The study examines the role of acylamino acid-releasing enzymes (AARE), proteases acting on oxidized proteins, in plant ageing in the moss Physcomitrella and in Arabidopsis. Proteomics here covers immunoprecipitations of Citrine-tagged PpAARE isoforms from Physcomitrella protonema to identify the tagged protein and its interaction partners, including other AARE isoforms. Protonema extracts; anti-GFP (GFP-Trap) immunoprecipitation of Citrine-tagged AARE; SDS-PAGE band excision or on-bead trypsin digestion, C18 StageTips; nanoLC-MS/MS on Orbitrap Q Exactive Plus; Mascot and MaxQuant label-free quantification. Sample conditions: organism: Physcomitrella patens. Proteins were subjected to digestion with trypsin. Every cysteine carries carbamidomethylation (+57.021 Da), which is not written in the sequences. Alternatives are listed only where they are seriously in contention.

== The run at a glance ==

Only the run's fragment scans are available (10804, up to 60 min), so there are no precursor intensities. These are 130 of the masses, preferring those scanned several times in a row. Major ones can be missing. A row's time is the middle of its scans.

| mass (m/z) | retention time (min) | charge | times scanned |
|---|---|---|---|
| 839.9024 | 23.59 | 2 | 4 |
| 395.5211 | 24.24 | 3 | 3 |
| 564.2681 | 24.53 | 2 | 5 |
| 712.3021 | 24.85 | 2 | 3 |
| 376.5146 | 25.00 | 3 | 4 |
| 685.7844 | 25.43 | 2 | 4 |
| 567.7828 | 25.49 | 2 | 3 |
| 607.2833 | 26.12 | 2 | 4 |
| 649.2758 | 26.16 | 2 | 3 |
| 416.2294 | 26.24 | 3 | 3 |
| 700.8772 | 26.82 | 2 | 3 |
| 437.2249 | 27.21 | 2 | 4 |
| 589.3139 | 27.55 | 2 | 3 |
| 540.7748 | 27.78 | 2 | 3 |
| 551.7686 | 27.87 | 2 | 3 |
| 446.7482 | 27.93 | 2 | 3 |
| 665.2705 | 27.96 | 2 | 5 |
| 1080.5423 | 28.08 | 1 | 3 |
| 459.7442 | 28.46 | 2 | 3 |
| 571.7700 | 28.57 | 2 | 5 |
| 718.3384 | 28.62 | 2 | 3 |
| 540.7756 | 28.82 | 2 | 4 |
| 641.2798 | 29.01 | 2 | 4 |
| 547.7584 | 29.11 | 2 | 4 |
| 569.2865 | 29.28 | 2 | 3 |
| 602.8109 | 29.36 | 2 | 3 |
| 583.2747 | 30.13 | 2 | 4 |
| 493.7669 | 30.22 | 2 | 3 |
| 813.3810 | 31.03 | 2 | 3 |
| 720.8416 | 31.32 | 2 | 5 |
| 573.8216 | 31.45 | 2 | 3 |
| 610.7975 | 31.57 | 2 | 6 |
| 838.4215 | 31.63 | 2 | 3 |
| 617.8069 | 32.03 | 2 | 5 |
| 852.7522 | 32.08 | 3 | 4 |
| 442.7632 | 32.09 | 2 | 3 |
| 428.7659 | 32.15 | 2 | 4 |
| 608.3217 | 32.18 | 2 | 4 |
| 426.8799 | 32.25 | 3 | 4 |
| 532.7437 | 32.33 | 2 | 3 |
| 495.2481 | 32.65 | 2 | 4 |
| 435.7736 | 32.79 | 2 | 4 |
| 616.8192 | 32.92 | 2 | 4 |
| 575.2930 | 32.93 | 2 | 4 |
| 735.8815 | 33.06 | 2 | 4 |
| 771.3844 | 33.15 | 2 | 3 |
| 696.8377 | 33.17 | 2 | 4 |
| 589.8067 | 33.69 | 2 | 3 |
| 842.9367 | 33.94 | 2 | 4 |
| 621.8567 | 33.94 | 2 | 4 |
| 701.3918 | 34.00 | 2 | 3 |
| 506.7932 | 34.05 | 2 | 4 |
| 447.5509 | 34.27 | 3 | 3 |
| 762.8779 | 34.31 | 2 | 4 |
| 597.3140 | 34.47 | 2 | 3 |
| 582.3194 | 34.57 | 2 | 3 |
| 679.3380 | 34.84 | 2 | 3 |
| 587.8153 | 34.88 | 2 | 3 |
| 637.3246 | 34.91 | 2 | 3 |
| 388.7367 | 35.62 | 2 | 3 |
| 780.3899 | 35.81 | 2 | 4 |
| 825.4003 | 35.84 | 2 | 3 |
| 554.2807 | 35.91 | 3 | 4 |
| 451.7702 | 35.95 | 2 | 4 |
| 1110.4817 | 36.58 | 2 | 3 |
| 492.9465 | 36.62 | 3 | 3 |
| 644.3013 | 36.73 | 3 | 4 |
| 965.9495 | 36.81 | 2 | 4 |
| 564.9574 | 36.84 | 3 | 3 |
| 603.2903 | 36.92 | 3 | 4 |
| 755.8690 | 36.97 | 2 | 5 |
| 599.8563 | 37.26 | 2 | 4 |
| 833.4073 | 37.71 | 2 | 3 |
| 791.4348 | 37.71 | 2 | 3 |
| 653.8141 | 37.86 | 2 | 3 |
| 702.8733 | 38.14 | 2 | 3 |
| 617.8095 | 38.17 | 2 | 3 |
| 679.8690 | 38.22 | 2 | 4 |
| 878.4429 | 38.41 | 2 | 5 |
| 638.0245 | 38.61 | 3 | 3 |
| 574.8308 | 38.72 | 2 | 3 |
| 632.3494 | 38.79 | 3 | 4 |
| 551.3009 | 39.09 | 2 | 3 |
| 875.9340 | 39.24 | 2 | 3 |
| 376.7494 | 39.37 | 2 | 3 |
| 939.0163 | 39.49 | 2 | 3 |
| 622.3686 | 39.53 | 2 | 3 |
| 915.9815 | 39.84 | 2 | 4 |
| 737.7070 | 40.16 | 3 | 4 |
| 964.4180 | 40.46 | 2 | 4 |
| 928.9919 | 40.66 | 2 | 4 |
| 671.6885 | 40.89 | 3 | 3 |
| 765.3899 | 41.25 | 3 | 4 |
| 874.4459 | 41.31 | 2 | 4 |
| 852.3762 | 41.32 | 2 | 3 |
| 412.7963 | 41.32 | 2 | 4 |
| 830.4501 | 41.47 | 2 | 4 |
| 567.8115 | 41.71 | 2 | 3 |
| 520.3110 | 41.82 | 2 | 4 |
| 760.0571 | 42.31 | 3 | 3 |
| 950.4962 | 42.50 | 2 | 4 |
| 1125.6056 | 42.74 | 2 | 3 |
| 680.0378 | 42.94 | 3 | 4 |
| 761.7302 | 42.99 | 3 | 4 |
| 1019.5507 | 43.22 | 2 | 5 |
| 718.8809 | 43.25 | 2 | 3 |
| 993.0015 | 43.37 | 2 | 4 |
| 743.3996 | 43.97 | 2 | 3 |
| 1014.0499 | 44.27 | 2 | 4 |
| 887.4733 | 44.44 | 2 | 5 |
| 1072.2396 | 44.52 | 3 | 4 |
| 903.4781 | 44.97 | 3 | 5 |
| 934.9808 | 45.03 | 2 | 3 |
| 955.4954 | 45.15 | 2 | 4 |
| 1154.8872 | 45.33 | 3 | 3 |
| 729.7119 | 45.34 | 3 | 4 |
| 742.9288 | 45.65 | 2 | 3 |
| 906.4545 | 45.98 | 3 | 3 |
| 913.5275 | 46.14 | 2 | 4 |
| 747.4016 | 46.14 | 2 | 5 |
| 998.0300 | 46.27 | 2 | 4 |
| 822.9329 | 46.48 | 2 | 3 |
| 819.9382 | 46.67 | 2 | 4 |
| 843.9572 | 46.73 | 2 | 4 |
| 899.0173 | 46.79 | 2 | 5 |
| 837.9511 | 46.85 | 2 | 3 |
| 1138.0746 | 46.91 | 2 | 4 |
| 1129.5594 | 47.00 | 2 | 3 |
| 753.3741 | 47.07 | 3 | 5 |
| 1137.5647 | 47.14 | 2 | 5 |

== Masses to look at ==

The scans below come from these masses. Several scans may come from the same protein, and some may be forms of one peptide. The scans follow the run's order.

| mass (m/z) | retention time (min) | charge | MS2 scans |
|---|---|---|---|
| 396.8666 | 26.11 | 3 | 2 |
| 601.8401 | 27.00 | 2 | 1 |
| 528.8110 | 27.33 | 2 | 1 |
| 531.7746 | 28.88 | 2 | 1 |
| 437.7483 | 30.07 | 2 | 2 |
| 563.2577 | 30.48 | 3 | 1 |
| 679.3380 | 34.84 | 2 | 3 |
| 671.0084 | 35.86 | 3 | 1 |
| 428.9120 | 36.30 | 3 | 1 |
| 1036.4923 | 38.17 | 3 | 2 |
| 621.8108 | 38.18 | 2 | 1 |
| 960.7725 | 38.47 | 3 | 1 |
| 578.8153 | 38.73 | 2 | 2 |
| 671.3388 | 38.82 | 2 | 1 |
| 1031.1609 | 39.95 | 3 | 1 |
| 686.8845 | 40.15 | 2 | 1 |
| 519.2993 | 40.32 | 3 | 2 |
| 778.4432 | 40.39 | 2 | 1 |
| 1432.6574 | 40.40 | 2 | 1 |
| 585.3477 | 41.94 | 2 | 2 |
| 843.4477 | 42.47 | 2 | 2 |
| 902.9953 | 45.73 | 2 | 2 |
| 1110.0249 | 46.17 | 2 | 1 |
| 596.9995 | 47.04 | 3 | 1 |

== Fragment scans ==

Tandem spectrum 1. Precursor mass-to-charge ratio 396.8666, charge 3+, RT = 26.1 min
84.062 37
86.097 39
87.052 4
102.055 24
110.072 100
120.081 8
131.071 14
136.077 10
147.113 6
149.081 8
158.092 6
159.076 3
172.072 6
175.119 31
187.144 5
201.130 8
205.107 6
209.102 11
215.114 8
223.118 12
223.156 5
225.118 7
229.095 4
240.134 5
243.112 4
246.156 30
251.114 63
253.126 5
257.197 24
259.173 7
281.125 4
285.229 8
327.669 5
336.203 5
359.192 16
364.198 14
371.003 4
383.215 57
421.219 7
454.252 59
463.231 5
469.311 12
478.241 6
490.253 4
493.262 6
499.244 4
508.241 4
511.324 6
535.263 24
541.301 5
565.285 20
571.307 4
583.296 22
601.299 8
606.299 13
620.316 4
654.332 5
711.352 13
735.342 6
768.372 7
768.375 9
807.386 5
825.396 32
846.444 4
Interpreted peaks: {"175.119": "y_1 +R", "246.156": "y_2 +A", "383.215": "y_3 +H", "454.252": "y_4 +A", "583.296": "y_5 +E", "654.332": "y_6 +A", "327.669": "y_6(2+)", "711.352": "y_7 +G", "768.375": "y_8 +G", "825.396": "y_9 +G", "251.114": "b_2 +(+42.01)-AH", "364.198": "b_3 +L", "421.219": "b_4 +G", "478.241": "b_5 +G", "535.263": "b_6 +G", "606.299": "b_7 +A", "735.342": "b_8 +E", "158.092": "y_1-17", "565.285": "y_5-18", "807.386": "y_9-18", "223.118": "a_2", "336.203": "a_3", "172.072": "int. GGG", "209.102": "int. AH", "86.097": "L/I immonium", "102.055": "E immonium", "110.072": "H immonium"}
Best hit: (+42.01)-AHLGGGAEAHAR
Confidence: firm
Other candidates: n/a

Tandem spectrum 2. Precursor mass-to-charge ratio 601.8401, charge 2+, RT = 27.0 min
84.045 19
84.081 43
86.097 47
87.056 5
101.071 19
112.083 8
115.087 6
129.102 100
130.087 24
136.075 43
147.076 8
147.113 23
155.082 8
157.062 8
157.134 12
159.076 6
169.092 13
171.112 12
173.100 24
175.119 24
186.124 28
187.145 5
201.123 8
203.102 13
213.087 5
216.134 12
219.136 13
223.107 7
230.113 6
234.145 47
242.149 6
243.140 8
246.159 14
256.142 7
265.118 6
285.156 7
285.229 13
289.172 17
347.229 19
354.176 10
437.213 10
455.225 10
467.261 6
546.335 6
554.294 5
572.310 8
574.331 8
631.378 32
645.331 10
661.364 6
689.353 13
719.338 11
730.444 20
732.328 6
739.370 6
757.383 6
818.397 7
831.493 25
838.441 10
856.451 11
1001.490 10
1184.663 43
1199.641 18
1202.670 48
Interpreted peaks: {"147.113": "y_1 +K", "234.145": "y_2 +S", "347.229": "y_3 +I", "631.378": "y_7", "730.444": "y_8 +V", "831.493": "y_9 +T", "757.383": "b_9", "856.451": "b_10 +V", "129.102": "y_1-18", "130.087": "y_1-17", "216.134": "y_2-18", "354.176": "b_4-18", "455.225": "b_5-18", "554.294": "b_6-18", "739.370": "b_9-18", "838.441": "b_10-18", "159.076": "a_2", "1202.670": "precursor", "285.156": "int. VGAG", "84.045": "E-18 immonium", "84.081": "K-17 immonium", "86.097": "L/I immonium"}
Best hit: EGGKTVGAGVISK
Confidence: firm
Other candidates: n/a

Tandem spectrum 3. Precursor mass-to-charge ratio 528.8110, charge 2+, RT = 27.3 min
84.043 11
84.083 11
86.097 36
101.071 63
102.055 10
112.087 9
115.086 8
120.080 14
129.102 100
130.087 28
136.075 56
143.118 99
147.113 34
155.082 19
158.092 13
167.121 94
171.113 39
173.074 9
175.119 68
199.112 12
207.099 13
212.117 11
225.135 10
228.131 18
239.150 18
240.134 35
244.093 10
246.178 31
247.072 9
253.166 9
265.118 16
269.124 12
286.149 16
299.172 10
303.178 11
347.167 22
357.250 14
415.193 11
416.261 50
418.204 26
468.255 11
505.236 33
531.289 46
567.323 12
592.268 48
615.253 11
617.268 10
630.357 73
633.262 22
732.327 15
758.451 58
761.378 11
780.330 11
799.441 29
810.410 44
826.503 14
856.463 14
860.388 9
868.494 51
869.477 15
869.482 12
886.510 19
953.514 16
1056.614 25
Interpreted peaks: {"175.119": "y_1 +R", "303.178": "y_2 +Q", "416.261": "y_3 +I", "531.289": "y_4 +D", "630.357": "y_5 +V", "758.451": "y_6 +K", "886.510": "y_7 +Q", "171.113": "b_2 +GI", "299.172": "b_3 +Q", "158.092": "y_1-17", "286.149": "y_2-17", "868.494": "y_7-18", "869.482": "y_7-17", "143.118": "a_2", "1056.614": "precursor", "84.043": "Q-17 immonium", "86.097": "L/I immonium", "101.071": "Q immonium", "112.087": "R-17 immonium"}
Best hit: GIQKVDIQR
Confidence: firm
Other candidates: n/a

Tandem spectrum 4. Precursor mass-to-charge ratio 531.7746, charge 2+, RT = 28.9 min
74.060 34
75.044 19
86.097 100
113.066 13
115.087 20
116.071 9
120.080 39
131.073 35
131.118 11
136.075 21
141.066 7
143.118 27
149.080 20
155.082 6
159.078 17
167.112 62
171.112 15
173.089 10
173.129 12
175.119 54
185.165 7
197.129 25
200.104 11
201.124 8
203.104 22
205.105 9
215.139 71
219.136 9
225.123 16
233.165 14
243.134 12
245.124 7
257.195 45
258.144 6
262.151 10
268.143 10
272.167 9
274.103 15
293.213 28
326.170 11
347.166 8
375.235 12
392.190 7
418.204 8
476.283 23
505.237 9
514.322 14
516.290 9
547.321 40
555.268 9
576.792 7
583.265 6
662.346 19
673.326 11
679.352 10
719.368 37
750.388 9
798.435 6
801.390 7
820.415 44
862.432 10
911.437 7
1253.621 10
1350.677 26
Interpreted peaks: {"175.119": "y_1 +R", "262.151": "y_2 +S", "375.235": "y_3 +L", "476.283": "y_4 +T", "547.321": "y_5 +A", "662.346": "y_6 +D", "719.368": "y_7 +G", "820.415": "y_8 +T", "243.134": "b_2 +EL", "245.124": "y_2-17", "225.123": "b_2-18", "326.170": "b_3-18", "215.139": "a_2", "274.103": "int. TGD", "74.060": "T immonium", "86.097": "L/I immonium"}
Best hit: ELTGDATLSR
Confidence: firm
Other candidates: n/a

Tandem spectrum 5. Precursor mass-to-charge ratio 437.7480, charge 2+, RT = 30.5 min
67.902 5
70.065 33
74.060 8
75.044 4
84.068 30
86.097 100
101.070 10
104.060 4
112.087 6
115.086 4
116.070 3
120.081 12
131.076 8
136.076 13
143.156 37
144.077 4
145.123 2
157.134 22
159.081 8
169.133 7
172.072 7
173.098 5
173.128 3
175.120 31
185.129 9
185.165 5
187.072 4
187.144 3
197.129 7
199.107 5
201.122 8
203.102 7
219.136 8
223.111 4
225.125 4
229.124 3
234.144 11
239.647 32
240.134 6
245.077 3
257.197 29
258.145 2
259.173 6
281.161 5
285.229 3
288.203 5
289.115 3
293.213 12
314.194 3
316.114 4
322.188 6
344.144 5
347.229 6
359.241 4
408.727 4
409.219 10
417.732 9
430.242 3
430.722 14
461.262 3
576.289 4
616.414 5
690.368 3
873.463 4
Interpreted peaks: {"234.144": "y_2 +SK", "347.229": "y_3 +L", "281.161": "y_5(2+) +DV", "690.368": "y_6 +E", "185.129": "b_2 +LA", "157.134": "a_2", "316.114": "int. AED", "344.144": "int. EDV", "86.097": "L/I immonium"}
Best hit: LAEDVLSK
Confidence: good
Other candidates: n/a

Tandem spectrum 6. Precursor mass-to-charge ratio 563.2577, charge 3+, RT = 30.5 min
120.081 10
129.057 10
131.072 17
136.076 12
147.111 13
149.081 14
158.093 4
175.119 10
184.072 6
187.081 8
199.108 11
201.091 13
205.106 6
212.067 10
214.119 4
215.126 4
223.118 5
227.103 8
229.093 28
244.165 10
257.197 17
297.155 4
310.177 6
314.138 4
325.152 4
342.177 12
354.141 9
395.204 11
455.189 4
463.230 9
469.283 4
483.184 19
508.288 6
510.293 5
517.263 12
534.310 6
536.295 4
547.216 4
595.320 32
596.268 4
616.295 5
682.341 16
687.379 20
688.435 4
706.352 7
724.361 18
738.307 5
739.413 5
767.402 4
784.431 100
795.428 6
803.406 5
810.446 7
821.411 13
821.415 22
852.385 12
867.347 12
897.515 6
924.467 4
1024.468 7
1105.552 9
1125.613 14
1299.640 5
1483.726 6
Interpreted peaks: {"175.119": "y_1 +R", "395.204": "y_3 +YG", "508.288": "y_4 +L", "595.320": "y_5 +S", "724.361": "y_6 +E", "821.415": "y_7 +P", "354.141": "b_3 +DTH", "483.184": "b_4 +E", "738.307": "b_7 +PTG", "867.347": "b_8 +E", "158.093": "y_1-17", "706.352": "y_6-18", "803.406": "y_7-18", "455.189": "a_4", "136.076": "Y immonium"}
Best hit: DTHEPTGEPESLYGR
Confidence: firm
Other candidates: n/a

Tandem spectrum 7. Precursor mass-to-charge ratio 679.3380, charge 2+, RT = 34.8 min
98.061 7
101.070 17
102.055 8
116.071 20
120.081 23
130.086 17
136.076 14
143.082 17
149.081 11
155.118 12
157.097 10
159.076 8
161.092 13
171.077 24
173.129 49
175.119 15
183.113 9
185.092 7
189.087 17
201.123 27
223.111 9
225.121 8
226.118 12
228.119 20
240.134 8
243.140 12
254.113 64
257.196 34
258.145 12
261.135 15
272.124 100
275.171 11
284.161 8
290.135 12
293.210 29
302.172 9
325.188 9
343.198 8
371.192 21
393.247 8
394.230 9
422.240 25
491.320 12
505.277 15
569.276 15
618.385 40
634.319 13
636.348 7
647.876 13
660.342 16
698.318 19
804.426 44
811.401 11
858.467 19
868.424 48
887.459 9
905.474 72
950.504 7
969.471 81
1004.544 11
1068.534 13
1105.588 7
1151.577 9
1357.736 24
Interpreted peaks: {"275.171": "y_2 +QK", "422.240": "y_3 +F", "569.276": "y_4 +M(+15.99)", "698.318": "y_5 +E", "811.401": "y_6 +L", "868.424": "y_7 +G", "969.471": "y_8 +T", "1068.534": "y_9 +V", "189.087": "b_2 +ST", "290.135": "b_3 +T", "130.086": "y_1-17", "258.145": "y_2-17", "505.277": "y_4-64", "634.319": "y_5-64", "804.426": "y_7-64", "905.474": "y_8-64", "1004.544": "y_9-64", "1105.588": "y_10-64", "1151.577": "y_10-18", "171.077": "b_2-18", "272.124": "b_3-18", "371.192": "b_4-18", "161.092": "a_2", "284.161": "int. TTV-18", "302.172": "int. TTV", "101.070": "Q immonium", "102.055": "E immonium", "120.081": "F immonium"}
Best hit: STTVTGLEM(+15.99)FQK
Confidence: firm
Other candidates: n/a

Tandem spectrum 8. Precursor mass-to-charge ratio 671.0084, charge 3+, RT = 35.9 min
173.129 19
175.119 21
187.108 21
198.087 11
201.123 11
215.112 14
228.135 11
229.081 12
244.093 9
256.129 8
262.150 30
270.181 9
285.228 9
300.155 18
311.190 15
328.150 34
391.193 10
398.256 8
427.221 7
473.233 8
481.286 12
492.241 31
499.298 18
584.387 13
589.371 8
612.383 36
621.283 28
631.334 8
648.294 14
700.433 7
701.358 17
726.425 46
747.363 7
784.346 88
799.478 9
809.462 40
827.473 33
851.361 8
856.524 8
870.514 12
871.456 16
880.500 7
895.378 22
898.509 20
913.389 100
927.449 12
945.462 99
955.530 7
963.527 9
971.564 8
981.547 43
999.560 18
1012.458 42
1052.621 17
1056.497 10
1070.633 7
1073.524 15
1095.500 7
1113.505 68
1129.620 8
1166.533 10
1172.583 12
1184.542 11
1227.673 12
Interpreted peaks: {"175.119": "y_1 +R", "262.150": "y_2 +S", "391.193": "y_3 +E", "492.241": "y_4 +T", "621.283": "y_5 +E", "784.346": "y_6 +Y", "913.389": "y_7 +E", "1012.458": "y_8 +V", "1113.505": "y_9 +T", "1184.542": "y_10 +A", "499.298": "b_5", "612.383": "b_6 +I", "726.425": "b_7 +N", "827.473": "b_8 +T", "898.509": "b_9 +A", "999.560": "b_10 +T", "1227.673": "b_12 +VE", "895.378": "y_7-18", "1095.500": "y_9-18", "1166.533": "y_10-18", "481.286": "b_5-18", "809.462": "b_8-18", "880.500": "b_9-18", "981.547": "b_10-18", "584.387": "a_6", "799.478": "a_8", "870.514": "a_9", "971.564": "a_10", "173.129": "int. TV-28", "201.123": "int. TV", "228.135": "int. IN"}
Best hit: ARGITINTATVEYETESR
Confidence: firm
Other candidates: n/a

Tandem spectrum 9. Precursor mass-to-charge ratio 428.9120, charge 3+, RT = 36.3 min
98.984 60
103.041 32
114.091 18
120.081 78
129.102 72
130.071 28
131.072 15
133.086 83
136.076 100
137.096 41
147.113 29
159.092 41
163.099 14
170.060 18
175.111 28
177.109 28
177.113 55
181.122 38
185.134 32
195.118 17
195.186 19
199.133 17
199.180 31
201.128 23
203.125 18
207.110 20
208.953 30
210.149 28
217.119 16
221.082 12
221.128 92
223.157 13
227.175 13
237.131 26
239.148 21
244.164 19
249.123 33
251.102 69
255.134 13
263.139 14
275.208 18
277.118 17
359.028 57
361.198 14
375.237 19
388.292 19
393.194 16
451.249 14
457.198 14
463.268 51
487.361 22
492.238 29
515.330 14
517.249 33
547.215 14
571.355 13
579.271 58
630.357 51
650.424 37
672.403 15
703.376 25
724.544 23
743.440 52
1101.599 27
Interpreted peaks: {"147.113": "y_1 +K", "275.208": "y_2 +K", "388.292": "y_3 +L", "487.361": "y_4 +V", "650.424": "y_5 +Y", "249.123": "b_2 +TF", "129.102": "y_1-18", "221.128": "a_2", "120.081": "F immonium", "136.076": "Y immonium"}
Best hit: TFEASVYVLKK
Confidence: firm
Other candidates: n/a

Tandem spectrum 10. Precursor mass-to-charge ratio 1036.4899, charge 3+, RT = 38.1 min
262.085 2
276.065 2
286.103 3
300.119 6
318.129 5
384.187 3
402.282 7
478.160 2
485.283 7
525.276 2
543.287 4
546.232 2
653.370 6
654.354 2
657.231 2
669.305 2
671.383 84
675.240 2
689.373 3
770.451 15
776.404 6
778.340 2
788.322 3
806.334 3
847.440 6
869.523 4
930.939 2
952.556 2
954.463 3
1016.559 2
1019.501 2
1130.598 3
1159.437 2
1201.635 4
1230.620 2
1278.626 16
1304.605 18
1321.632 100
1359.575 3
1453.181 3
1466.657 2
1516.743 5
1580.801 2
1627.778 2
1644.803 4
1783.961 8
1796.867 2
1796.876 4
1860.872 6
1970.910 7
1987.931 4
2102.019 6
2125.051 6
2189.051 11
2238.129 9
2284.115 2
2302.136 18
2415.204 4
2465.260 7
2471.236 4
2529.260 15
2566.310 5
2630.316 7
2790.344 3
Interpreted peaks: {"402.282": "y_3 +RVK", "671.383": "y_6 +PGD", "770.451": "y_7 +V", "869.523": "y_8 +V", "1016.559": "y_9 +M(+15.99)", "1130.598": "y_10 +N", "1201.635": "y_11 +A", "1516.743": "y_14 +GEE", "1644.803": "y_15 +Q", "1860.872": "y_17 +TD", "930.939": "y_17(2+)", "2102.019": "y_19 +IQ", "2189.051": "y_20 +S", "2302.136": "y_21 +L", "2415.204": "y_22 +I", "2529.260": "y_24 +GG", "2630.316": "y_25 +T", "2790.344": "y_26 +C", "1453.181": "y_27(2+) +D", "318.129": "b_3 +TTD", "478.160": "b_4 +C", "806.334": "b_8", "653.370": "y_6-18", "654.354": "y_6-17", "952.556": "y_9-64", "1580.801": "y_15-64", "1627.778": "y_15-17", "1796.876": "y_17-64", "1970.910": "y_18-18", "2125.051": "y_20-64", "2238.129": "y_21-64", "2284.115": "y_21-18", "2465.260": "y_24-64", "2566.310": "y_25-64", "300.119": "b_3-18", "675.240": "b_7-18", "788.322": "b_8-18", "778.340": "a_8", "262.085": "int. CT", "276.065": "int. DC", "525.276": "int. PGDRV"}
Best hit: TTDCTGGILSIQTDQGEEANM(+15.99)VVPGDRVK
Confidence: firm
Other candidates: n/a

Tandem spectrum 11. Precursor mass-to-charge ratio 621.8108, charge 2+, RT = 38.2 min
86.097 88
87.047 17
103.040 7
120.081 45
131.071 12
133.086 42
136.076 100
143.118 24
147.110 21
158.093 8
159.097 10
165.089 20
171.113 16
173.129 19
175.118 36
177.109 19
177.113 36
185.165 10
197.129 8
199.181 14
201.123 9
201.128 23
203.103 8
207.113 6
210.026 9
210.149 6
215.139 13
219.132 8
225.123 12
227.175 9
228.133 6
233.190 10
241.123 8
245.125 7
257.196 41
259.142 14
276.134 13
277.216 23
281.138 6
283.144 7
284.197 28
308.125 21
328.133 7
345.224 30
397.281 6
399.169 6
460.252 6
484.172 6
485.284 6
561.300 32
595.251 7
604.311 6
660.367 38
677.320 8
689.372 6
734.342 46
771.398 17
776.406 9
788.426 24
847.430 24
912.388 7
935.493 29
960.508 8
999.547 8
Interpreted peaks: {"175.118": "y_1 +R", "345.224": "y_3 +LG", "460.252": "y_4 +D", "561.300": "y_5 +T", "660.367": "y_6 +V", "788.426": "y_7 +Q", "935.493": "y_8 +F", "308.125": "b_3 +SGY", "158.093": "y_1-17", "771.398": "y_7-17", "143.118": "int. LG-28", "171.113": "int. LG", "173.129": "int. VT-28", "201.123": "int. VT", "228.133": "int. QV", "276.134": "int. FQ", "86.097": "L/I immonium", "120.081": "F immonium", "136.076": "Y immonium"}
Best hit: SGYFQVTDLGR
Confidence: firm
Other candidates: n/a

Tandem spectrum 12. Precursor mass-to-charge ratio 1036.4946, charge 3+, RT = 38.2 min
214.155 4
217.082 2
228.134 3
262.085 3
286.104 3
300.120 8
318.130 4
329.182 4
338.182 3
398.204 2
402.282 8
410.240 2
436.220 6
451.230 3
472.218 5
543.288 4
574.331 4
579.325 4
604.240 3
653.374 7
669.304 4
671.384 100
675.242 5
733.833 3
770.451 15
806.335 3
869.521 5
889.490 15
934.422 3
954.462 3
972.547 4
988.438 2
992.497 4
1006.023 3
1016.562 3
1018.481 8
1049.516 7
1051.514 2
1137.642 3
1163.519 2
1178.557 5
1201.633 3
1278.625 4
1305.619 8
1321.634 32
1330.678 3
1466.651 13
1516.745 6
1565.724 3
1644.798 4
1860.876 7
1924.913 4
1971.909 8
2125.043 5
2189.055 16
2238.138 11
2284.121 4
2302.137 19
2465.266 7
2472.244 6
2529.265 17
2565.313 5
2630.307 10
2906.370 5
Same precursor as scan 10 and at about the same time. The peaks in common include that scan's y_11, y_14, y_15, y_17, y_20, y_21, y_24 and y_25.
Interpreted peaks: {"402.282": "y_3 +RVK", "574.331": "y_5 +GD", "671.384": "y_6 +P", "770.451": "y_7 +V", "869.521": "y_8 +V", "1016.562": "y_9 +M(+15.99)", "1201.633": "y_11 +AN", "1330.678": "y_12 +E", "1516.745": "y_14 +GE", "1644.798": "y_15 +Q", "1860.876": "y_17 +TD", "1051.514": "y_19(2+) +IQ", "2189.055": "y_20 +S", "2302.137": "y_21 +L", "2472.244": "y_23 +GI", "2529.265": "y_24 +G", "2630.307": "y_25 +T", "318.130": "b_3 +TTD", "806.335": "b_8", "653.374": "y_6-18", "1137.642": "y_11-64", "1971.909": "y_18-17", "2125.043": "y_20-64", "2238.138": "y_21-64", "2284.121": "y_21-18", "2465.266": "y_24-64", "300.120": "b_3-18", "675.242": "b_7-18", "988.438": "b_10-18", "217.082": "int. TD", "228.134": "int. GGI", "262.085": "int. CT", "329.182": "int. SIQ"}
Best hit: TTDCTGGILSIQTDQGEEANM(+15.99)VVPGDRVK
Confidence: firm
Other candidates: n/a

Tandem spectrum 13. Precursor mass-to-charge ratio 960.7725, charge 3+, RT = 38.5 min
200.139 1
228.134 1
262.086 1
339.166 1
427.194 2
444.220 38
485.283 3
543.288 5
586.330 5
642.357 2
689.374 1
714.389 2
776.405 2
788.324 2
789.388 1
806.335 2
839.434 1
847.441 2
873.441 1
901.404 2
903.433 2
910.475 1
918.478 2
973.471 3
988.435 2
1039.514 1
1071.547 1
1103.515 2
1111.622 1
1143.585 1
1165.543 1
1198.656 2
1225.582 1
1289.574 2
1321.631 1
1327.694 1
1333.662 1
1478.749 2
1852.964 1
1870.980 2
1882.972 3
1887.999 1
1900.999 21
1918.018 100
Against scan 10, this peptide measures about 227.15 Da lighter. The peaks in common include scan 10's b_8. Moved by the same mass: that scan's y_6 to 444.220 (y_4 here), y_7 to 543.288 (y_5 here), y_8 to 642.357 (y_6 here), y_10 to 903.433 (y_8 here), y_14 to 1289.574 (y_12 here).
Interpreted peaks: {"444.220": "y_4", "543.288": "y_5 +V", "642.357": "y_6 +V", "789.388": "y_7 +M(+15.99)", "903.433": "y_8 +N", "1103.515": "y_10 +EA", "1289.574": "y_12 +GE", "806.335": "b_8", "427.194": "y_4-17", "839.434": "y_8-64", "910.475": "y_9-64", "1039.514": "y_10-64", "1225.582": "y_12-64", "788.324": "b_8-18", "901.404": "b_9-18", "988.435": "b_10-18", "228.134": "int. GGI"}
Best hit: TTDCTGGILSIQTDQGEEANM(+15.99)VVPGDR
Confidence: good
Other candidates: n/a

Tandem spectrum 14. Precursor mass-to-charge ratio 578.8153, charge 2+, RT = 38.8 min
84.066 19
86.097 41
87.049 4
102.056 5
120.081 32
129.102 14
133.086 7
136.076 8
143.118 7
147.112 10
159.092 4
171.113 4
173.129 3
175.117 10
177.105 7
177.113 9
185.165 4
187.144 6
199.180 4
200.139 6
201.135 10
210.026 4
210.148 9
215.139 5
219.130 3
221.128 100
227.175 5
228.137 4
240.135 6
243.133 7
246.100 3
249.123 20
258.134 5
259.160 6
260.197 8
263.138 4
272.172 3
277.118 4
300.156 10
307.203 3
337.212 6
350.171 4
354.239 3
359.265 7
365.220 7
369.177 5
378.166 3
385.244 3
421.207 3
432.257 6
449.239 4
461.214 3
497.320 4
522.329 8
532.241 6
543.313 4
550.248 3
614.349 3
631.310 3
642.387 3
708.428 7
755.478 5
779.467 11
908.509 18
Against scan 9, this peptide measures about 128.10 Da lighter. Shared peaks include scan 9's b_2 and y_1. Shifted by that mass: scan 9's y_3 to 260.197 (y_2 here), y_4 to 359.265 (y_3 here), y_5 to 522.329 (y_4 here).
Interpreted peaks: {"147.112": "y_1 +K", "260.197": "y_2 +L", "359.265": "y_3 +V", "522.329": "y_4 +Y", "708.428": "y_6 +SV", "779.467": "y_7 +A", "908.509": "y_8 +E", "249.123": "b_2 +TF", "378.166": "b_3 +E", "129.102": "y_1-18", "221.128": "a_2", "350.171": "a_3", "263.138": "int. VY", "277.118": "int. FE", "421.207": "int. ASVY", "449.239": "int. SVYV", "86.097": "L/I immonium", "102.056": "E immonium", "120.081": "F immonium", "136.076": "Y immonium"}
Best hit: TFEASVYVLK
Confidence: firm
Other candidates: n/a

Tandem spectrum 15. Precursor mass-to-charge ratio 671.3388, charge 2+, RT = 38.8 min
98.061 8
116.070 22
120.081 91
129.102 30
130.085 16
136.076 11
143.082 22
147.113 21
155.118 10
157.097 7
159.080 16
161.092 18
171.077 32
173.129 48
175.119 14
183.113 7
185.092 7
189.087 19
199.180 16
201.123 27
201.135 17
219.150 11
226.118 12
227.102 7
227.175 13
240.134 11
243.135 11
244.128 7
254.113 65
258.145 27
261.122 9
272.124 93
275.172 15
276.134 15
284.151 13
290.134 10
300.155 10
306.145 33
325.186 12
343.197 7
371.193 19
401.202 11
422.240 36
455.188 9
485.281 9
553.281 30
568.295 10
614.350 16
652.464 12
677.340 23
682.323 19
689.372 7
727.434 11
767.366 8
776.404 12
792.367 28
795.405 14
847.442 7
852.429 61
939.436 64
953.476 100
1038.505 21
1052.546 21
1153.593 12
Against scan 7, this peptide measures about 16.00 Da lighter. Shared peaks include scan 7's b_2, b_3, y_2 and y_3. Moved by the same mass: scan 7's y_4 to 553.281, y_5 to 682.323, y_6 to 795.405, y_7 to 852.429, y_8 to 953.476.
Interpreted peaks: {"147.113": "y_1 +K", "275.172": "y_2 +Q", "422.240": "y_3 +F", "553.281": "y_4 +M", "682.323": "y_5 +E", "795.405": "y_6 +L", "852.429": "y_7 +G", "953.476": "y_8 +T", "1052.546": "y_9 +V", "1153.593": "y_10 +T", "189.087": "b_2 +ST", "290.134": "b_3 +T", "129.102": "y_1-18", "130.085": "y_1-17", "258.145": "y_2-17", "568.295": "y_10-18(2+)", "171.077": "b_2-18", "272.124": "b_3-18", "371.193": "b_4-18", "161.092": "a_2", "173.129": "int. TV-28", "183.113": "int. TV-18", "201.123": "int. TV", "243.135": "int. LE", "276.134": "int. FQ", "300.155": "int. GLE", "401.202": "int. TGLE", "120.081": "F immonium"}
Best hit: STTVTGLEMFQK
Confidence: firm
Other candidates: n/a
Apparently also in the isolation window: TGFVFDQCTIR, charge 2, m/z 672.32; its peaks: y_1 175.119, b_3 306.145, y_5 677.340, y_6 792.367, y_7 939.436, y_8 1038.505

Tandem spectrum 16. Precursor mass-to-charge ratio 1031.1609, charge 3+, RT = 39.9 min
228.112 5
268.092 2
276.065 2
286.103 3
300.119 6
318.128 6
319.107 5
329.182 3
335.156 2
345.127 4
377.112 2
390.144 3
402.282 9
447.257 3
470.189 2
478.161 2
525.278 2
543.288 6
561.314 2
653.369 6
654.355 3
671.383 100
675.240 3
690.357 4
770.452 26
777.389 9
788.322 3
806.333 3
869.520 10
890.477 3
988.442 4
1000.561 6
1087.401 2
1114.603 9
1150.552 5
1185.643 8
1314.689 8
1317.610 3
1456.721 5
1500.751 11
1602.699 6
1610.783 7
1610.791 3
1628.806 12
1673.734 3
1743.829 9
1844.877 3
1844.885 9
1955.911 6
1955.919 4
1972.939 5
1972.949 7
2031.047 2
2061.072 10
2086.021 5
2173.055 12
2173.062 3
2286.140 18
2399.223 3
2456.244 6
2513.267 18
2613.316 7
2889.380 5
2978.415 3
Compared with scan 10, the neutral mass is about 15.99 Da lighter. Recurring here: that scan's b_3, b_4, b_8, y_3, y_6, y_7 and y_8. Shifted by that mass: that scan's y_9 to 1000.561, y_10 to 1114.603, y_11 to 1185.643, y_14 to 1500.751, y_15 to 1628.806.
Interpreted peaks: {"402.282": "y_3 +RVK", "671.383": "y_6 +PGD", "770.452": "y_7 +V", "869.520": "y_8 +V", "1000.561": "y_9 +M", "1114.603": "y_10 +N", "1185.643": "y_11 +A", "1314.689": "y_12 +E", "1500.751": "y_14 +GE", "1628.806": "y_15 +Q", "1743.829": "y_16 +D", "1844.877": "y_17 +T", "1972.939": "y_18 +Q", "2086.021": "y_19 +I", "2173.055": "y_20 +S", "2286.140": "y_21 +L", "2399.223": "y_22 +I", "2456.244": "y_23 +G", "2513.267": "y_24 +G", "2889.380": "y_27 +DCT", "318.128": "b_3 +TTD", "478.161": "b_4 +C", "806.333": "b_8", "653.369": "y_6-18", "654.355": "y_6-17", "1610.791": "y_15-18", "1955.911": "y_18-17", "300.119": "b_3-18", "675.240": "b_7-18", "788.322": "b_8-18", "988.442": "b_10-18", "276.065": "int. DC", "319.107": "int. CTG", "329.182": "int. SIQ", "377.112": "int. TDC", "525.278": "int. PGDRV"}
Best hit: TTDCTGGILSIQTDQGEEANMVVPGDRVK
Confidence: firm
Other candidates: n/a

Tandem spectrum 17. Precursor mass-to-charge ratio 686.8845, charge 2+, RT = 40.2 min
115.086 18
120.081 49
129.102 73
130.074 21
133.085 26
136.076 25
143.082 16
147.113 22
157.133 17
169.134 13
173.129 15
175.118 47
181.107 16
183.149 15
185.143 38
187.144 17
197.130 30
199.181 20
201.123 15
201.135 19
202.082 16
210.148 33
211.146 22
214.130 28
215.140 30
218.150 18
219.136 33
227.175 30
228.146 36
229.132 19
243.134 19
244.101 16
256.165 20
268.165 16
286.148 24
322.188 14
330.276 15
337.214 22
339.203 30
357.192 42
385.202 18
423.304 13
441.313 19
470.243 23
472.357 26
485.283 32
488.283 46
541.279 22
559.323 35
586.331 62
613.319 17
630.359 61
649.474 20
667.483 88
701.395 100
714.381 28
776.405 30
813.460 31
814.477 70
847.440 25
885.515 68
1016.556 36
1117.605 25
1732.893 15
Interpreted peaks: {"147.113": "y_1 +K", "218.150": "y_2 +A", "488.283": "y_6", "559.323": "y_7 +A", "630.359": "y_8 +A", "701.395": "y_9 +A", "814.477": "y_10 +L", "885.515": "y_11 +A", "1016.556": "y_12 +M", "1117.605": "y_13 +T", "143.082": "b_2 +AA", "256.165": "b_3 +L", "129.102": "y_1-18", "201.123": "y_2-17", "339.203": "b_4-18", "470.243": "b_5-18", "541.279": "b_6-18", "115.086": "a_2"}
Best hit: AALTMALAAAGGGVAK
Confidence: firm
Other candidates: n/a

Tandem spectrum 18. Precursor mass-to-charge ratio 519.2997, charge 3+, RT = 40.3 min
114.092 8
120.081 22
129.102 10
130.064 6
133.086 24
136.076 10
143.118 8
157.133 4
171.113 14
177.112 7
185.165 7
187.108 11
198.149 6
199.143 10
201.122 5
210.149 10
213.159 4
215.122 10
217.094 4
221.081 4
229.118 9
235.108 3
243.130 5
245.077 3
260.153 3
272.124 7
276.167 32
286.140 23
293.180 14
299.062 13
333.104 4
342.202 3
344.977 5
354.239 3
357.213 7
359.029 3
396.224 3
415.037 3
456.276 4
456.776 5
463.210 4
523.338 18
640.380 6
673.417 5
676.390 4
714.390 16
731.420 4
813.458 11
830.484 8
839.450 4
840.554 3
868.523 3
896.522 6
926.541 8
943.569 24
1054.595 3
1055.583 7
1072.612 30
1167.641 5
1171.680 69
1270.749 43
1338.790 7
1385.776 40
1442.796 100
Interpreted peaks: {"276.167": "y_2 +TR", "731.420": "y_6", "830.484": "y_7 +V", "943.569": "y_8 +I", "1072.612": "y_9 +E", "1171.680": "y_10 +V", "1270.749": "y_11 +V", "1385.776": "y_12 +D", "1442.796": "y_13 +G", "171.113": "b_2 +LG", "286.140": "b_3 +D", "714.390": "y_6-17", "813.458": "y_7-17", "926.541": "y_8-17", "1054.595": "y_9-18", "1055.583": "y_9-17", "143.118": "a_2", "185.165": "int. IV-28", "199.143": "int. VV", "201.122": "int. VE-28", "213.159": "int. IV", "229.118": "int. VE", "272.124": "int. GDV", "342.202": "int. VEI"}
Best hit: LGDVVEIVGLRETR
Confidence: firm
Other candidates: n/a

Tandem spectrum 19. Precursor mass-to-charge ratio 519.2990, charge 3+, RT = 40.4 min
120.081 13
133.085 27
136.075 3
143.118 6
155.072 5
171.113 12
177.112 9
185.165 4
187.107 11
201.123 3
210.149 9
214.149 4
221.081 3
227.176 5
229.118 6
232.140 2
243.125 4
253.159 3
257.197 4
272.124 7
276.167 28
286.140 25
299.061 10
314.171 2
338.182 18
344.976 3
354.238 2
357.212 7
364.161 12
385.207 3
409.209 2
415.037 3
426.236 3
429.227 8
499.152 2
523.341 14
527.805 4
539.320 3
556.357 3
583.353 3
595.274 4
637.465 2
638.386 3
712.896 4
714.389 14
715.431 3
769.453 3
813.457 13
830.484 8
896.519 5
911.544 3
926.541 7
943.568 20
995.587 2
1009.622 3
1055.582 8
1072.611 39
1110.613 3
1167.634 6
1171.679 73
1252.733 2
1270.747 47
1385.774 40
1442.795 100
Same precursor as scan 18 and at about the same time. Shared peaks include that scan's y_2, y_7, y_8, y_9, y_10, y_11, y_12 and y_13.
Interpreted peaks: {"276.167": "y_2 +TR", "830.484": "y_7", "943.568": "y_8 +I", "1072.611": "y_9 +E", "1171.679": "y_10 +V", "1270.747": "y_11 +V", "1385.774": "y_12 +D", "1442.795": "y_13 +G", "171.113": "b_2 +LG", "286.140": "b_3 +D", "385.207": "b_4 +V", "714.389": "y_6-17", "813.457": "y_7-17", "926.541": "y_8-17", "1055.582": "y_9-17", "527.805": "y_9-18(2+)", "1252.733": "y_11-18", "712.896": "y_13-18(2+)", "143.118": "a_2", "357.212": "a_4", "201.123": "int. VE-28", "229.118": "int. VE", "272.124": "int. GDV", "314.171": "int. DVV"}
Best hit: LGDVVEIVGLRETR
Confidence: firm
Other candidates: n/a

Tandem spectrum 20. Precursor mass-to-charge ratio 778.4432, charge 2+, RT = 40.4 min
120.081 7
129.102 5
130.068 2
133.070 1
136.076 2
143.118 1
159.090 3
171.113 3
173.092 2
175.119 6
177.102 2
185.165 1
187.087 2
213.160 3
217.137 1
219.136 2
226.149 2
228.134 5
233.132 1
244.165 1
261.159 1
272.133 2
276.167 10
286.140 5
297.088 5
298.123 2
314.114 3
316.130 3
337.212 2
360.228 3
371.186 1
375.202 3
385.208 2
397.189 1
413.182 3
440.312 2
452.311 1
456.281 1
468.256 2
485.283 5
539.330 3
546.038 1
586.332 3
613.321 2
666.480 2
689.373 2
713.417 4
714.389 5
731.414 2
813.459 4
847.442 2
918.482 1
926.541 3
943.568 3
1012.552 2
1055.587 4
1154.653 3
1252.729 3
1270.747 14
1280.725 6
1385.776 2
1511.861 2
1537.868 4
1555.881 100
Same neutral mass as scan 19, at another charge and at about the same time. Recurring here: that scan's b_2, b_3, b_4, y_2, y_8, y_11 and y_12.
Interpreted peaks: {"175.119": "y_1 +R", "276.167": "y_2 +T", "731.414": "y_6", "943.568": "y_8 +IV", "1270.747": "y_11 +VVE", "1385.776": "y_12 +D", "171.113": "b_2 +LG", "286.140": "b_3 +D", "385.208": "b_4 +V", "613.321": "b_6 +VE", "1280.725": "b_12", "714.389": "y_6-17", "813.459": "y_7-17", "926.541": "y_8-17", "1055.587": "y_9-17", "1154.653": "y_10-17", "1252.729": "y_11-18", "143.118": "a_2", "1555.881": "precursor"}
Best hit: LGDVVEIVGLRETR
Confidence: firm
Other candidates: n/a

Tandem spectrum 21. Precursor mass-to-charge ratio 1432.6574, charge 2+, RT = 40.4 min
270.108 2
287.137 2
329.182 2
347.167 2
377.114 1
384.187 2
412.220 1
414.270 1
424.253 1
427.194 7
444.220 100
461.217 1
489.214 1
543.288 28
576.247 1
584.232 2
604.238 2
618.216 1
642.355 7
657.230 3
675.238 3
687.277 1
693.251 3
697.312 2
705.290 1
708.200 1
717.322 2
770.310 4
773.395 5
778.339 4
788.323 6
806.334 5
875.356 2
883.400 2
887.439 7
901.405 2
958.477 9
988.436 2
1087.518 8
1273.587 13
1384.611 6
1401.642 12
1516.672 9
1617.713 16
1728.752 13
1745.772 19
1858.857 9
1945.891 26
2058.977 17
Compared with scan 13, the neutral mass is about 16.00 Da lighter. Shared peaks include that scan's b_8, y_4, y_5 and y_6. Shifted by that mass: scan 13's y_7 to 773.395, y_8 to 887.439, y_10 to 1087.518, y_12 to 1273.587.
Interpreted peaks: {"347.167": "y_3 +GDR", "444.220": "y_4 +P", "543.288": "y_5 +V", "642.355": "y_6 +V", "773.395": "y_7 +M", "887.439": "y_8 +N", "958.477": "y_9 +A", "1087.518": "y_10 +E", "1273.587": "y_12 +GE", "1401.642": "y_13 +Q", "1516.672": "y_14 +D", "1617.713": "y_15 +T", "1745.772": "y_16 +Q", "1858.857": "y_17 +I", "1945.891": "y_18 +S", "2058.977": "y_19 +L", "693.251": "b_7", "806.334": "b_8 +I", "427.194": "y_4-17", "1384.611": "y_13-17", "1728.752": "y_16-17", "618.216": "b_6-18", "675.238": "b_7-18", "788.323": "b_8-18", "901.405": "b_9-18", "988.436": "b_10-18", "778.339": "a_8", "270.108": "int. PGD", "329.182": "int. SIQ", "377.114": "int. TDC"}
Best hit: TTDCTGGILSIQTDQGEEANMVVPGDR
Confidence: firm
Other candidates: n/a

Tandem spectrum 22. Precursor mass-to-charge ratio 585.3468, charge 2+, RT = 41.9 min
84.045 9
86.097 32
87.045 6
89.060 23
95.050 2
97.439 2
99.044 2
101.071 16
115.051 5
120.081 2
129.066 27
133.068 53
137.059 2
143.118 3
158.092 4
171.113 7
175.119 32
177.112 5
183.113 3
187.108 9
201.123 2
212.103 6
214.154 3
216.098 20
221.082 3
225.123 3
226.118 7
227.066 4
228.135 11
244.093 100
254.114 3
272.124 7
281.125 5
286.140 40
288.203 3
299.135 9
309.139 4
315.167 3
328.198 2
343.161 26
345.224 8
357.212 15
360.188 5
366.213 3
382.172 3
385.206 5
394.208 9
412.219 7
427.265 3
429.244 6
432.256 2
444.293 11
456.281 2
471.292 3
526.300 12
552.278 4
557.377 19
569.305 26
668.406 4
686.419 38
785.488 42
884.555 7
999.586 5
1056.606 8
Against scan 20, this peptide measures about 386.19 Da lighter. Shared peaks include that scan's b_2, b_3, b_4 and y_1. Moved by the same mass: scan 20's y_6 to 345.224 (y_3 here), y_8 to 557.377 (y_5 here), y_11 to 884.555 (y_8 here), y_12 to 999.586 (y_9 here).
Interpreted peaks: {"175.119": "y_1 +R", "288.203": "y_2 +L", "345.224": "y_3 +G", "444.293": "y_4 +V", "557.377": "y_5 +I", "686.419": "y_6 +E", "785.488": "y_7 +V", "884.555": "y_8 +V", "999.586": "y_9 +D", "1056.606": "y_10 +G", "171.113": "b_2 +LG", "286.140": "b_3 +D", "385.206": "b_4 +V", "158.092": "y_1-17", "328.198": "y_3-17", "427.265": "y_4-17", "668.406": "y_6-18", "143.118": "a_2", "357.212": "a_4", "272.124": "int. GDV", "84.045": "E-18 immonium", "86.097": "L/I immonium"}
Best hit: LGDVVEIVGLR
Confidence: firm
Other candidates: n/a

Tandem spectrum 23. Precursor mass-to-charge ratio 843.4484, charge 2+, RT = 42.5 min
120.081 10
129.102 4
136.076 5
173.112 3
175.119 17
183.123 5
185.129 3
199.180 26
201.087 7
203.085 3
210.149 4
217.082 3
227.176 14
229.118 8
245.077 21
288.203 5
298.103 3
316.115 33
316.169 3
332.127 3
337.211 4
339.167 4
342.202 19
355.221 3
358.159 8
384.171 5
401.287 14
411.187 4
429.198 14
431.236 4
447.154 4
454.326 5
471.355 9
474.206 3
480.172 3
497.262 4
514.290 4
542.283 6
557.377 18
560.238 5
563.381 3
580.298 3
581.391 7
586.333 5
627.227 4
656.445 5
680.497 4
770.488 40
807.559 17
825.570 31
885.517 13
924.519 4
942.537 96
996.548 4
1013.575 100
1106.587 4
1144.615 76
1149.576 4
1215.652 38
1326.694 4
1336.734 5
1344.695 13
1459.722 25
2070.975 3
Interpreted peaks: {"175.119": "y_1 +R", "288.203": "y_2 +L", "401.287": "y_3 +L", "557.377": "y_5 +GV", "656.445": "y_6 +V", "770.488": "y_7 +N", "885.517": "y_8 +D", "942.537": "y_9 +G", "1013.575": "y_10 +A", "1144.615": "y_11 +M", "1215.652": "y_12 +A", "1344.695": "y_13 +E", "1459.722": "y_14 +D", "227.176": "b_2 +LL", "342.202": "b_3 +D", "542.283": "b_5 +EA", "924.519": "y_9-18", "996.548": "y_10-17", "1326.694": "y_13-18", "199.180": "a_2", "514.290": "a_5", "201.087": "int. EA", "203.085": "int. AM", "217.082": "int. DE-28", "229.118": "int. LD", "245.077": "int. DE", "298.103": "int. DEA-18", "316.115": "int. DEA", "332.127": "int. EAM", "358.159": "int. LDE", "429.198": "int. LDEA", "447.154": "int. DEAM"}
Best hit: LLDEAMAGDNVGVLLR
Confidence: firm
Other candidates: n/a

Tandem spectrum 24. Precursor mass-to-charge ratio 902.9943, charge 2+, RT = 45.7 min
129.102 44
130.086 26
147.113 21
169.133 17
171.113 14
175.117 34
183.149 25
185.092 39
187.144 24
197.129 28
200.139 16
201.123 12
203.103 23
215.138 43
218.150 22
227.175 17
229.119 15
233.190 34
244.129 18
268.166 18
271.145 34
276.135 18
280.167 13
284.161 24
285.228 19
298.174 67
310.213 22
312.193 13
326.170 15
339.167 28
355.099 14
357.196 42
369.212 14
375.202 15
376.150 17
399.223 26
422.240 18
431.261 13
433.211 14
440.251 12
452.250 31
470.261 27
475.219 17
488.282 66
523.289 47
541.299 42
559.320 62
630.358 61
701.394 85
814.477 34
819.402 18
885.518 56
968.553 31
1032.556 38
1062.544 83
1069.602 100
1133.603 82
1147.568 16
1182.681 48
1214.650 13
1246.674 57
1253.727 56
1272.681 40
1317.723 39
Relative to scan 17, this peptide measures about 432.22 Da heavier. The peaks in common include that scan's y_1, y_2, y_6, y_7, y_8, y_9, y_10 and y_11.
Interpreted peaks: {"147.113": "y_1 +K", "218.150": "y_2 +A", "431.261": "y_5 +GGV", "488.282": "y_6 +G", "559.320": "y_7 +A", "630.358": "y_8 +A", "701.394": "y_9 +A", "814.477": "y_10 +L", "885.518": "y_11 +A", "1032.556": "y_12 +M(+15.99)", "1133.603": "y_13 +T", "203.103": "b_2 +TT", "1246.674": "b_13", "1317.723": "b_14 +A", "129.102": "y_1-18", "130.086": "y_1-17", "200.139": "y_2-18", "201.123": "y_2-17", "968.553": "y_12-64", "1069.602": "y_13-64", "1182.681": "y_14-64", "1253.727": "y_15-64", "185.092": "b_2-18", "298.174": "b_3-18", "399.223": "b_4-18", "470.261": "b_5-18", "541.299": "b_6-18", "171.113": "int. VA", "187.144": "int. TL-28", "197.129": "int. TL-18", "215.138": "int. TL", "244.129": "int. TAA", "433.211": "int. ALTM(+15.99)"}
Best hit: TTLTAALTM(+15.99)ALAAAGGGVAK
Confidence: firm
Other candidates: n/a

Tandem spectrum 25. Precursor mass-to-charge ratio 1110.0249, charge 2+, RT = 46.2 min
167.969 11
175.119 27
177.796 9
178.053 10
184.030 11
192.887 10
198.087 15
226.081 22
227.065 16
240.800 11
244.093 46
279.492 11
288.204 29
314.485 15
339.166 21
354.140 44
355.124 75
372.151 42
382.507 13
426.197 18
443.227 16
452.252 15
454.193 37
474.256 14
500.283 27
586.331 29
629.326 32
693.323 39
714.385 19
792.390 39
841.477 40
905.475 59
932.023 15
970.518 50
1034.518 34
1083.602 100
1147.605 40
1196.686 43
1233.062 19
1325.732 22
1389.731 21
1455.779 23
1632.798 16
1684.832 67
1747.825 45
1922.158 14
Interpreted peaks: {"175.119": "y_1 +R", "288.204": "y_2 +I", "693.323": "y_5 +EM(+15.99)E", "792.390": "y_6 +V", "905.475": "y_7 +L", "1034.518": "y_8 +E", "1147.605": "y_9 +L", "1389.731": "y_11 +EL", "244.093": "b_2 +QD", "372.151": "b_3 +Q", "500.283": "y_4-64", "629.326": "y_5-64", "841.477": "y_7-64", "970.518": "y_8-64", "1083.602": "y_9-64", "1196.686": "y_10-64", "1325.732": "y_11-64", "1684.832": "y_14-64", "226.081": "b_2-18", "227.065": "b_2-17", "354.140": "b_3-18", "355.124": "b_3-17", "454.193": "b_4-17"}
Best hit: QDQVDDEELLELVEM(+15.99)EIR
Confidence: firm
Other candidates: n/a

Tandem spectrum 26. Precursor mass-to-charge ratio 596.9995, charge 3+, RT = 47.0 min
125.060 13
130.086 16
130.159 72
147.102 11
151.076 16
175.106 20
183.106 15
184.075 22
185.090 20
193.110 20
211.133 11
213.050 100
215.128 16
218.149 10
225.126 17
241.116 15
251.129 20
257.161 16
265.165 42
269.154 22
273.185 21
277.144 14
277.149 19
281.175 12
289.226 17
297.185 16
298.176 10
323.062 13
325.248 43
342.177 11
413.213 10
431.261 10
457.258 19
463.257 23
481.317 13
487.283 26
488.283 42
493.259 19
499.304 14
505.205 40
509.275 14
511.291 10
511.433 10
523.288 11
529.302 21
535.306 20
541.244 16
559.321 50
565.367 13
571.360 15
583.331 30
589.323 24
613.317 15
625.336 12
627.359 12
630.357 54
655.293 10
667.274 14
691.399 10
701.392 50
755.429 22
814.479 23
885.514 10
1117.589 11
Against scan 24, the neutral mass is about 16.00 Da lighter. Shared peaks include scan 24's y_2, y_5, y_6, y_7, y_8, y_9, y_10 and y_11.
Interpreted peaks: {"218.149": "y_2 +AK", "431.261": "y_5 +GGV", "488.283": "y_6 +G", "559.321": "y_7 +A", "630.357": "y_8 +A", "701.392": "y_9 +A", "814.479": "y_10 +L", "885.514": "y_11 +A", "130.086": "y_1-17", "185.090": "b_2-18", "298.176": "b_3-18", "755.429": "b_8-18", "175.106": "a_2"}
Best hit: TTLTAALTMALAAAGGGVAK
Confidence: good
Other candidates: n/a

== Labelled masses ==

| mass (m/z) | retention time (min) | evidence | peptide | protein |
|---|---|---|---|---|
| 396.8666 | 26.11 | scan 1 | (+42.01)-AHLGGGAEAHAR | RNA helicase (A9RTW1) |
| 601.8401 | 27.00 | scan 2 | EGGKTVGAGVISK | Elongation factor Tu (A0A2K1LBF5) |
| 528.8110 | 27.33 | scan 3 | GIQKVDIQR | Elongation factor Tu (A0A2K1LBF5) |
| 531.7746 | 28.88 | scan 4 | ELTGDATLSR | RNA helicase (A9RTW1) |
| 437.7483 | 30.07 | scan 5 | LAEDVLSK | RNA helicase (A9RTW1) |
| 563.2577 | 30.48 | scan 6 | DTHEPTGEPESLYGR | RNA helicase (A9RTW1) |
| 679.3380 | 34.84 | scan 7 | STTVTGLEM(+15.99)FQK | Elongation factor Tu (A0A2K1LBF5) |
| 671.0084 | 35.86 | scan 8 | ARGITINTATVEYETESR | Elongation factor Tu (A0A2K1LBF5) |
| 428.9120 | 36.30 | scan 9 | TFEASVYVLKK | Elongation factor Tu (A0A2K1LBF5) |
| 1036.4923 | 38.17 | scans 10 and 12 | TTDCTGGILSIQTDQGEEANM(+15.99)VVPGDRVK | Elongation factor Tu (A0A2K1LBF5) |
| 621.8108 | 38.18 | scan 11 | SGYFQVTDLGR | RNA helicase (A9RTW1) |
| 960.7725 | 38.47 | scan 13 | TTDCTGGILSIQTDQGEEANM(+15.99)VVPGDR | Elongation factor Tu (A0A2K1LBF5) |
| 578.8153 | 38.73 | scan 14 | TFEASVYVLK | Elongation factor Tu (A0A2K1LBF5) |
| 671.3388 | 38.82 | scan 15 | STTVTGLEMFQK | Elongation factor Tu (A0A2K1LBF5) |
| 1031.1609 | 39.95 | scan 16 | TTDCTGGILSIQTDQGEEANMVVPGDRVK | Elongation factor Tu (A0A2K1LBF5) |
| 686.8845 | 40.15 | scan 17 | AALTMALAAAGGGVAK | Elongation factor Tu (A0A2K1LBF5) |
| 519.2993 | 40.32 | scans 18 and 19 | LGDVVEIVGLRETR | Elongation factor Tu (A0A2K1LBF5) |
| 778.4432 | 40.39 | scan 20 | LGDVVEIVGLRETR | Elongation factor Tu (A0A2K1LBF5) |
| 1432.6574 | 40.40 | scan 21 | TTDCTGGILSIQTDQGEEANMVVPGDR | Elongation factor Tu (A0A2K1LBF5) |
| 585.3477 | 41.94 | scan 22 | LGDVVEIVGLR | Elongation factor Tu (A0A2K1LBF5) |
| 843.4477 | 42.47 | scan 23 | LLDEAMAGDNVGVLLR | Elongation factor Tu (A0A2K1LBF5) |
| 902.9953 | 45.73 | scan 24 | TTLTAALTM(+15.99)ALAAAGGGVAK | Elongation factor Tu (A0A2K1LBF5) |
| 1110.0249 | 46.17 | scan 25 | QDQVDDEELLELVEM(+15.99)EIR | Elongation factor Tu (A0A2K1LBF5) |
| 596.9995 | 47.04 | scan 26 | TTLTAALTMALAAAGGGVAK | Elongation factor Tu (A0A2K1LBF5) |

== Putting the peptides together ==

- Scans 1, 4, 5, 6 and 11: 5 peptides of RNA helicase (LOC112286819, A9RTW1, Physcomitrium patens). These scans cover residues 2-13, 35-49, 301-308, 598-607 and 1006-1016 of its 2180 residues.
- Scans 2, 3, 7, 8, 9, 10, 12, 13, 14, 15, 16, 17, 18, 19, 20, 21, 22, 23, 24, 25 and 26: 14 peptides of Elongation factor Tu (LOC112286856, A0A2K1LBF5, Physcomitrium patens). These scans cover residues 90-109, 122-139, 202-219, 315-365, 380-390, 411-439 and 460-472 of its 475 residues.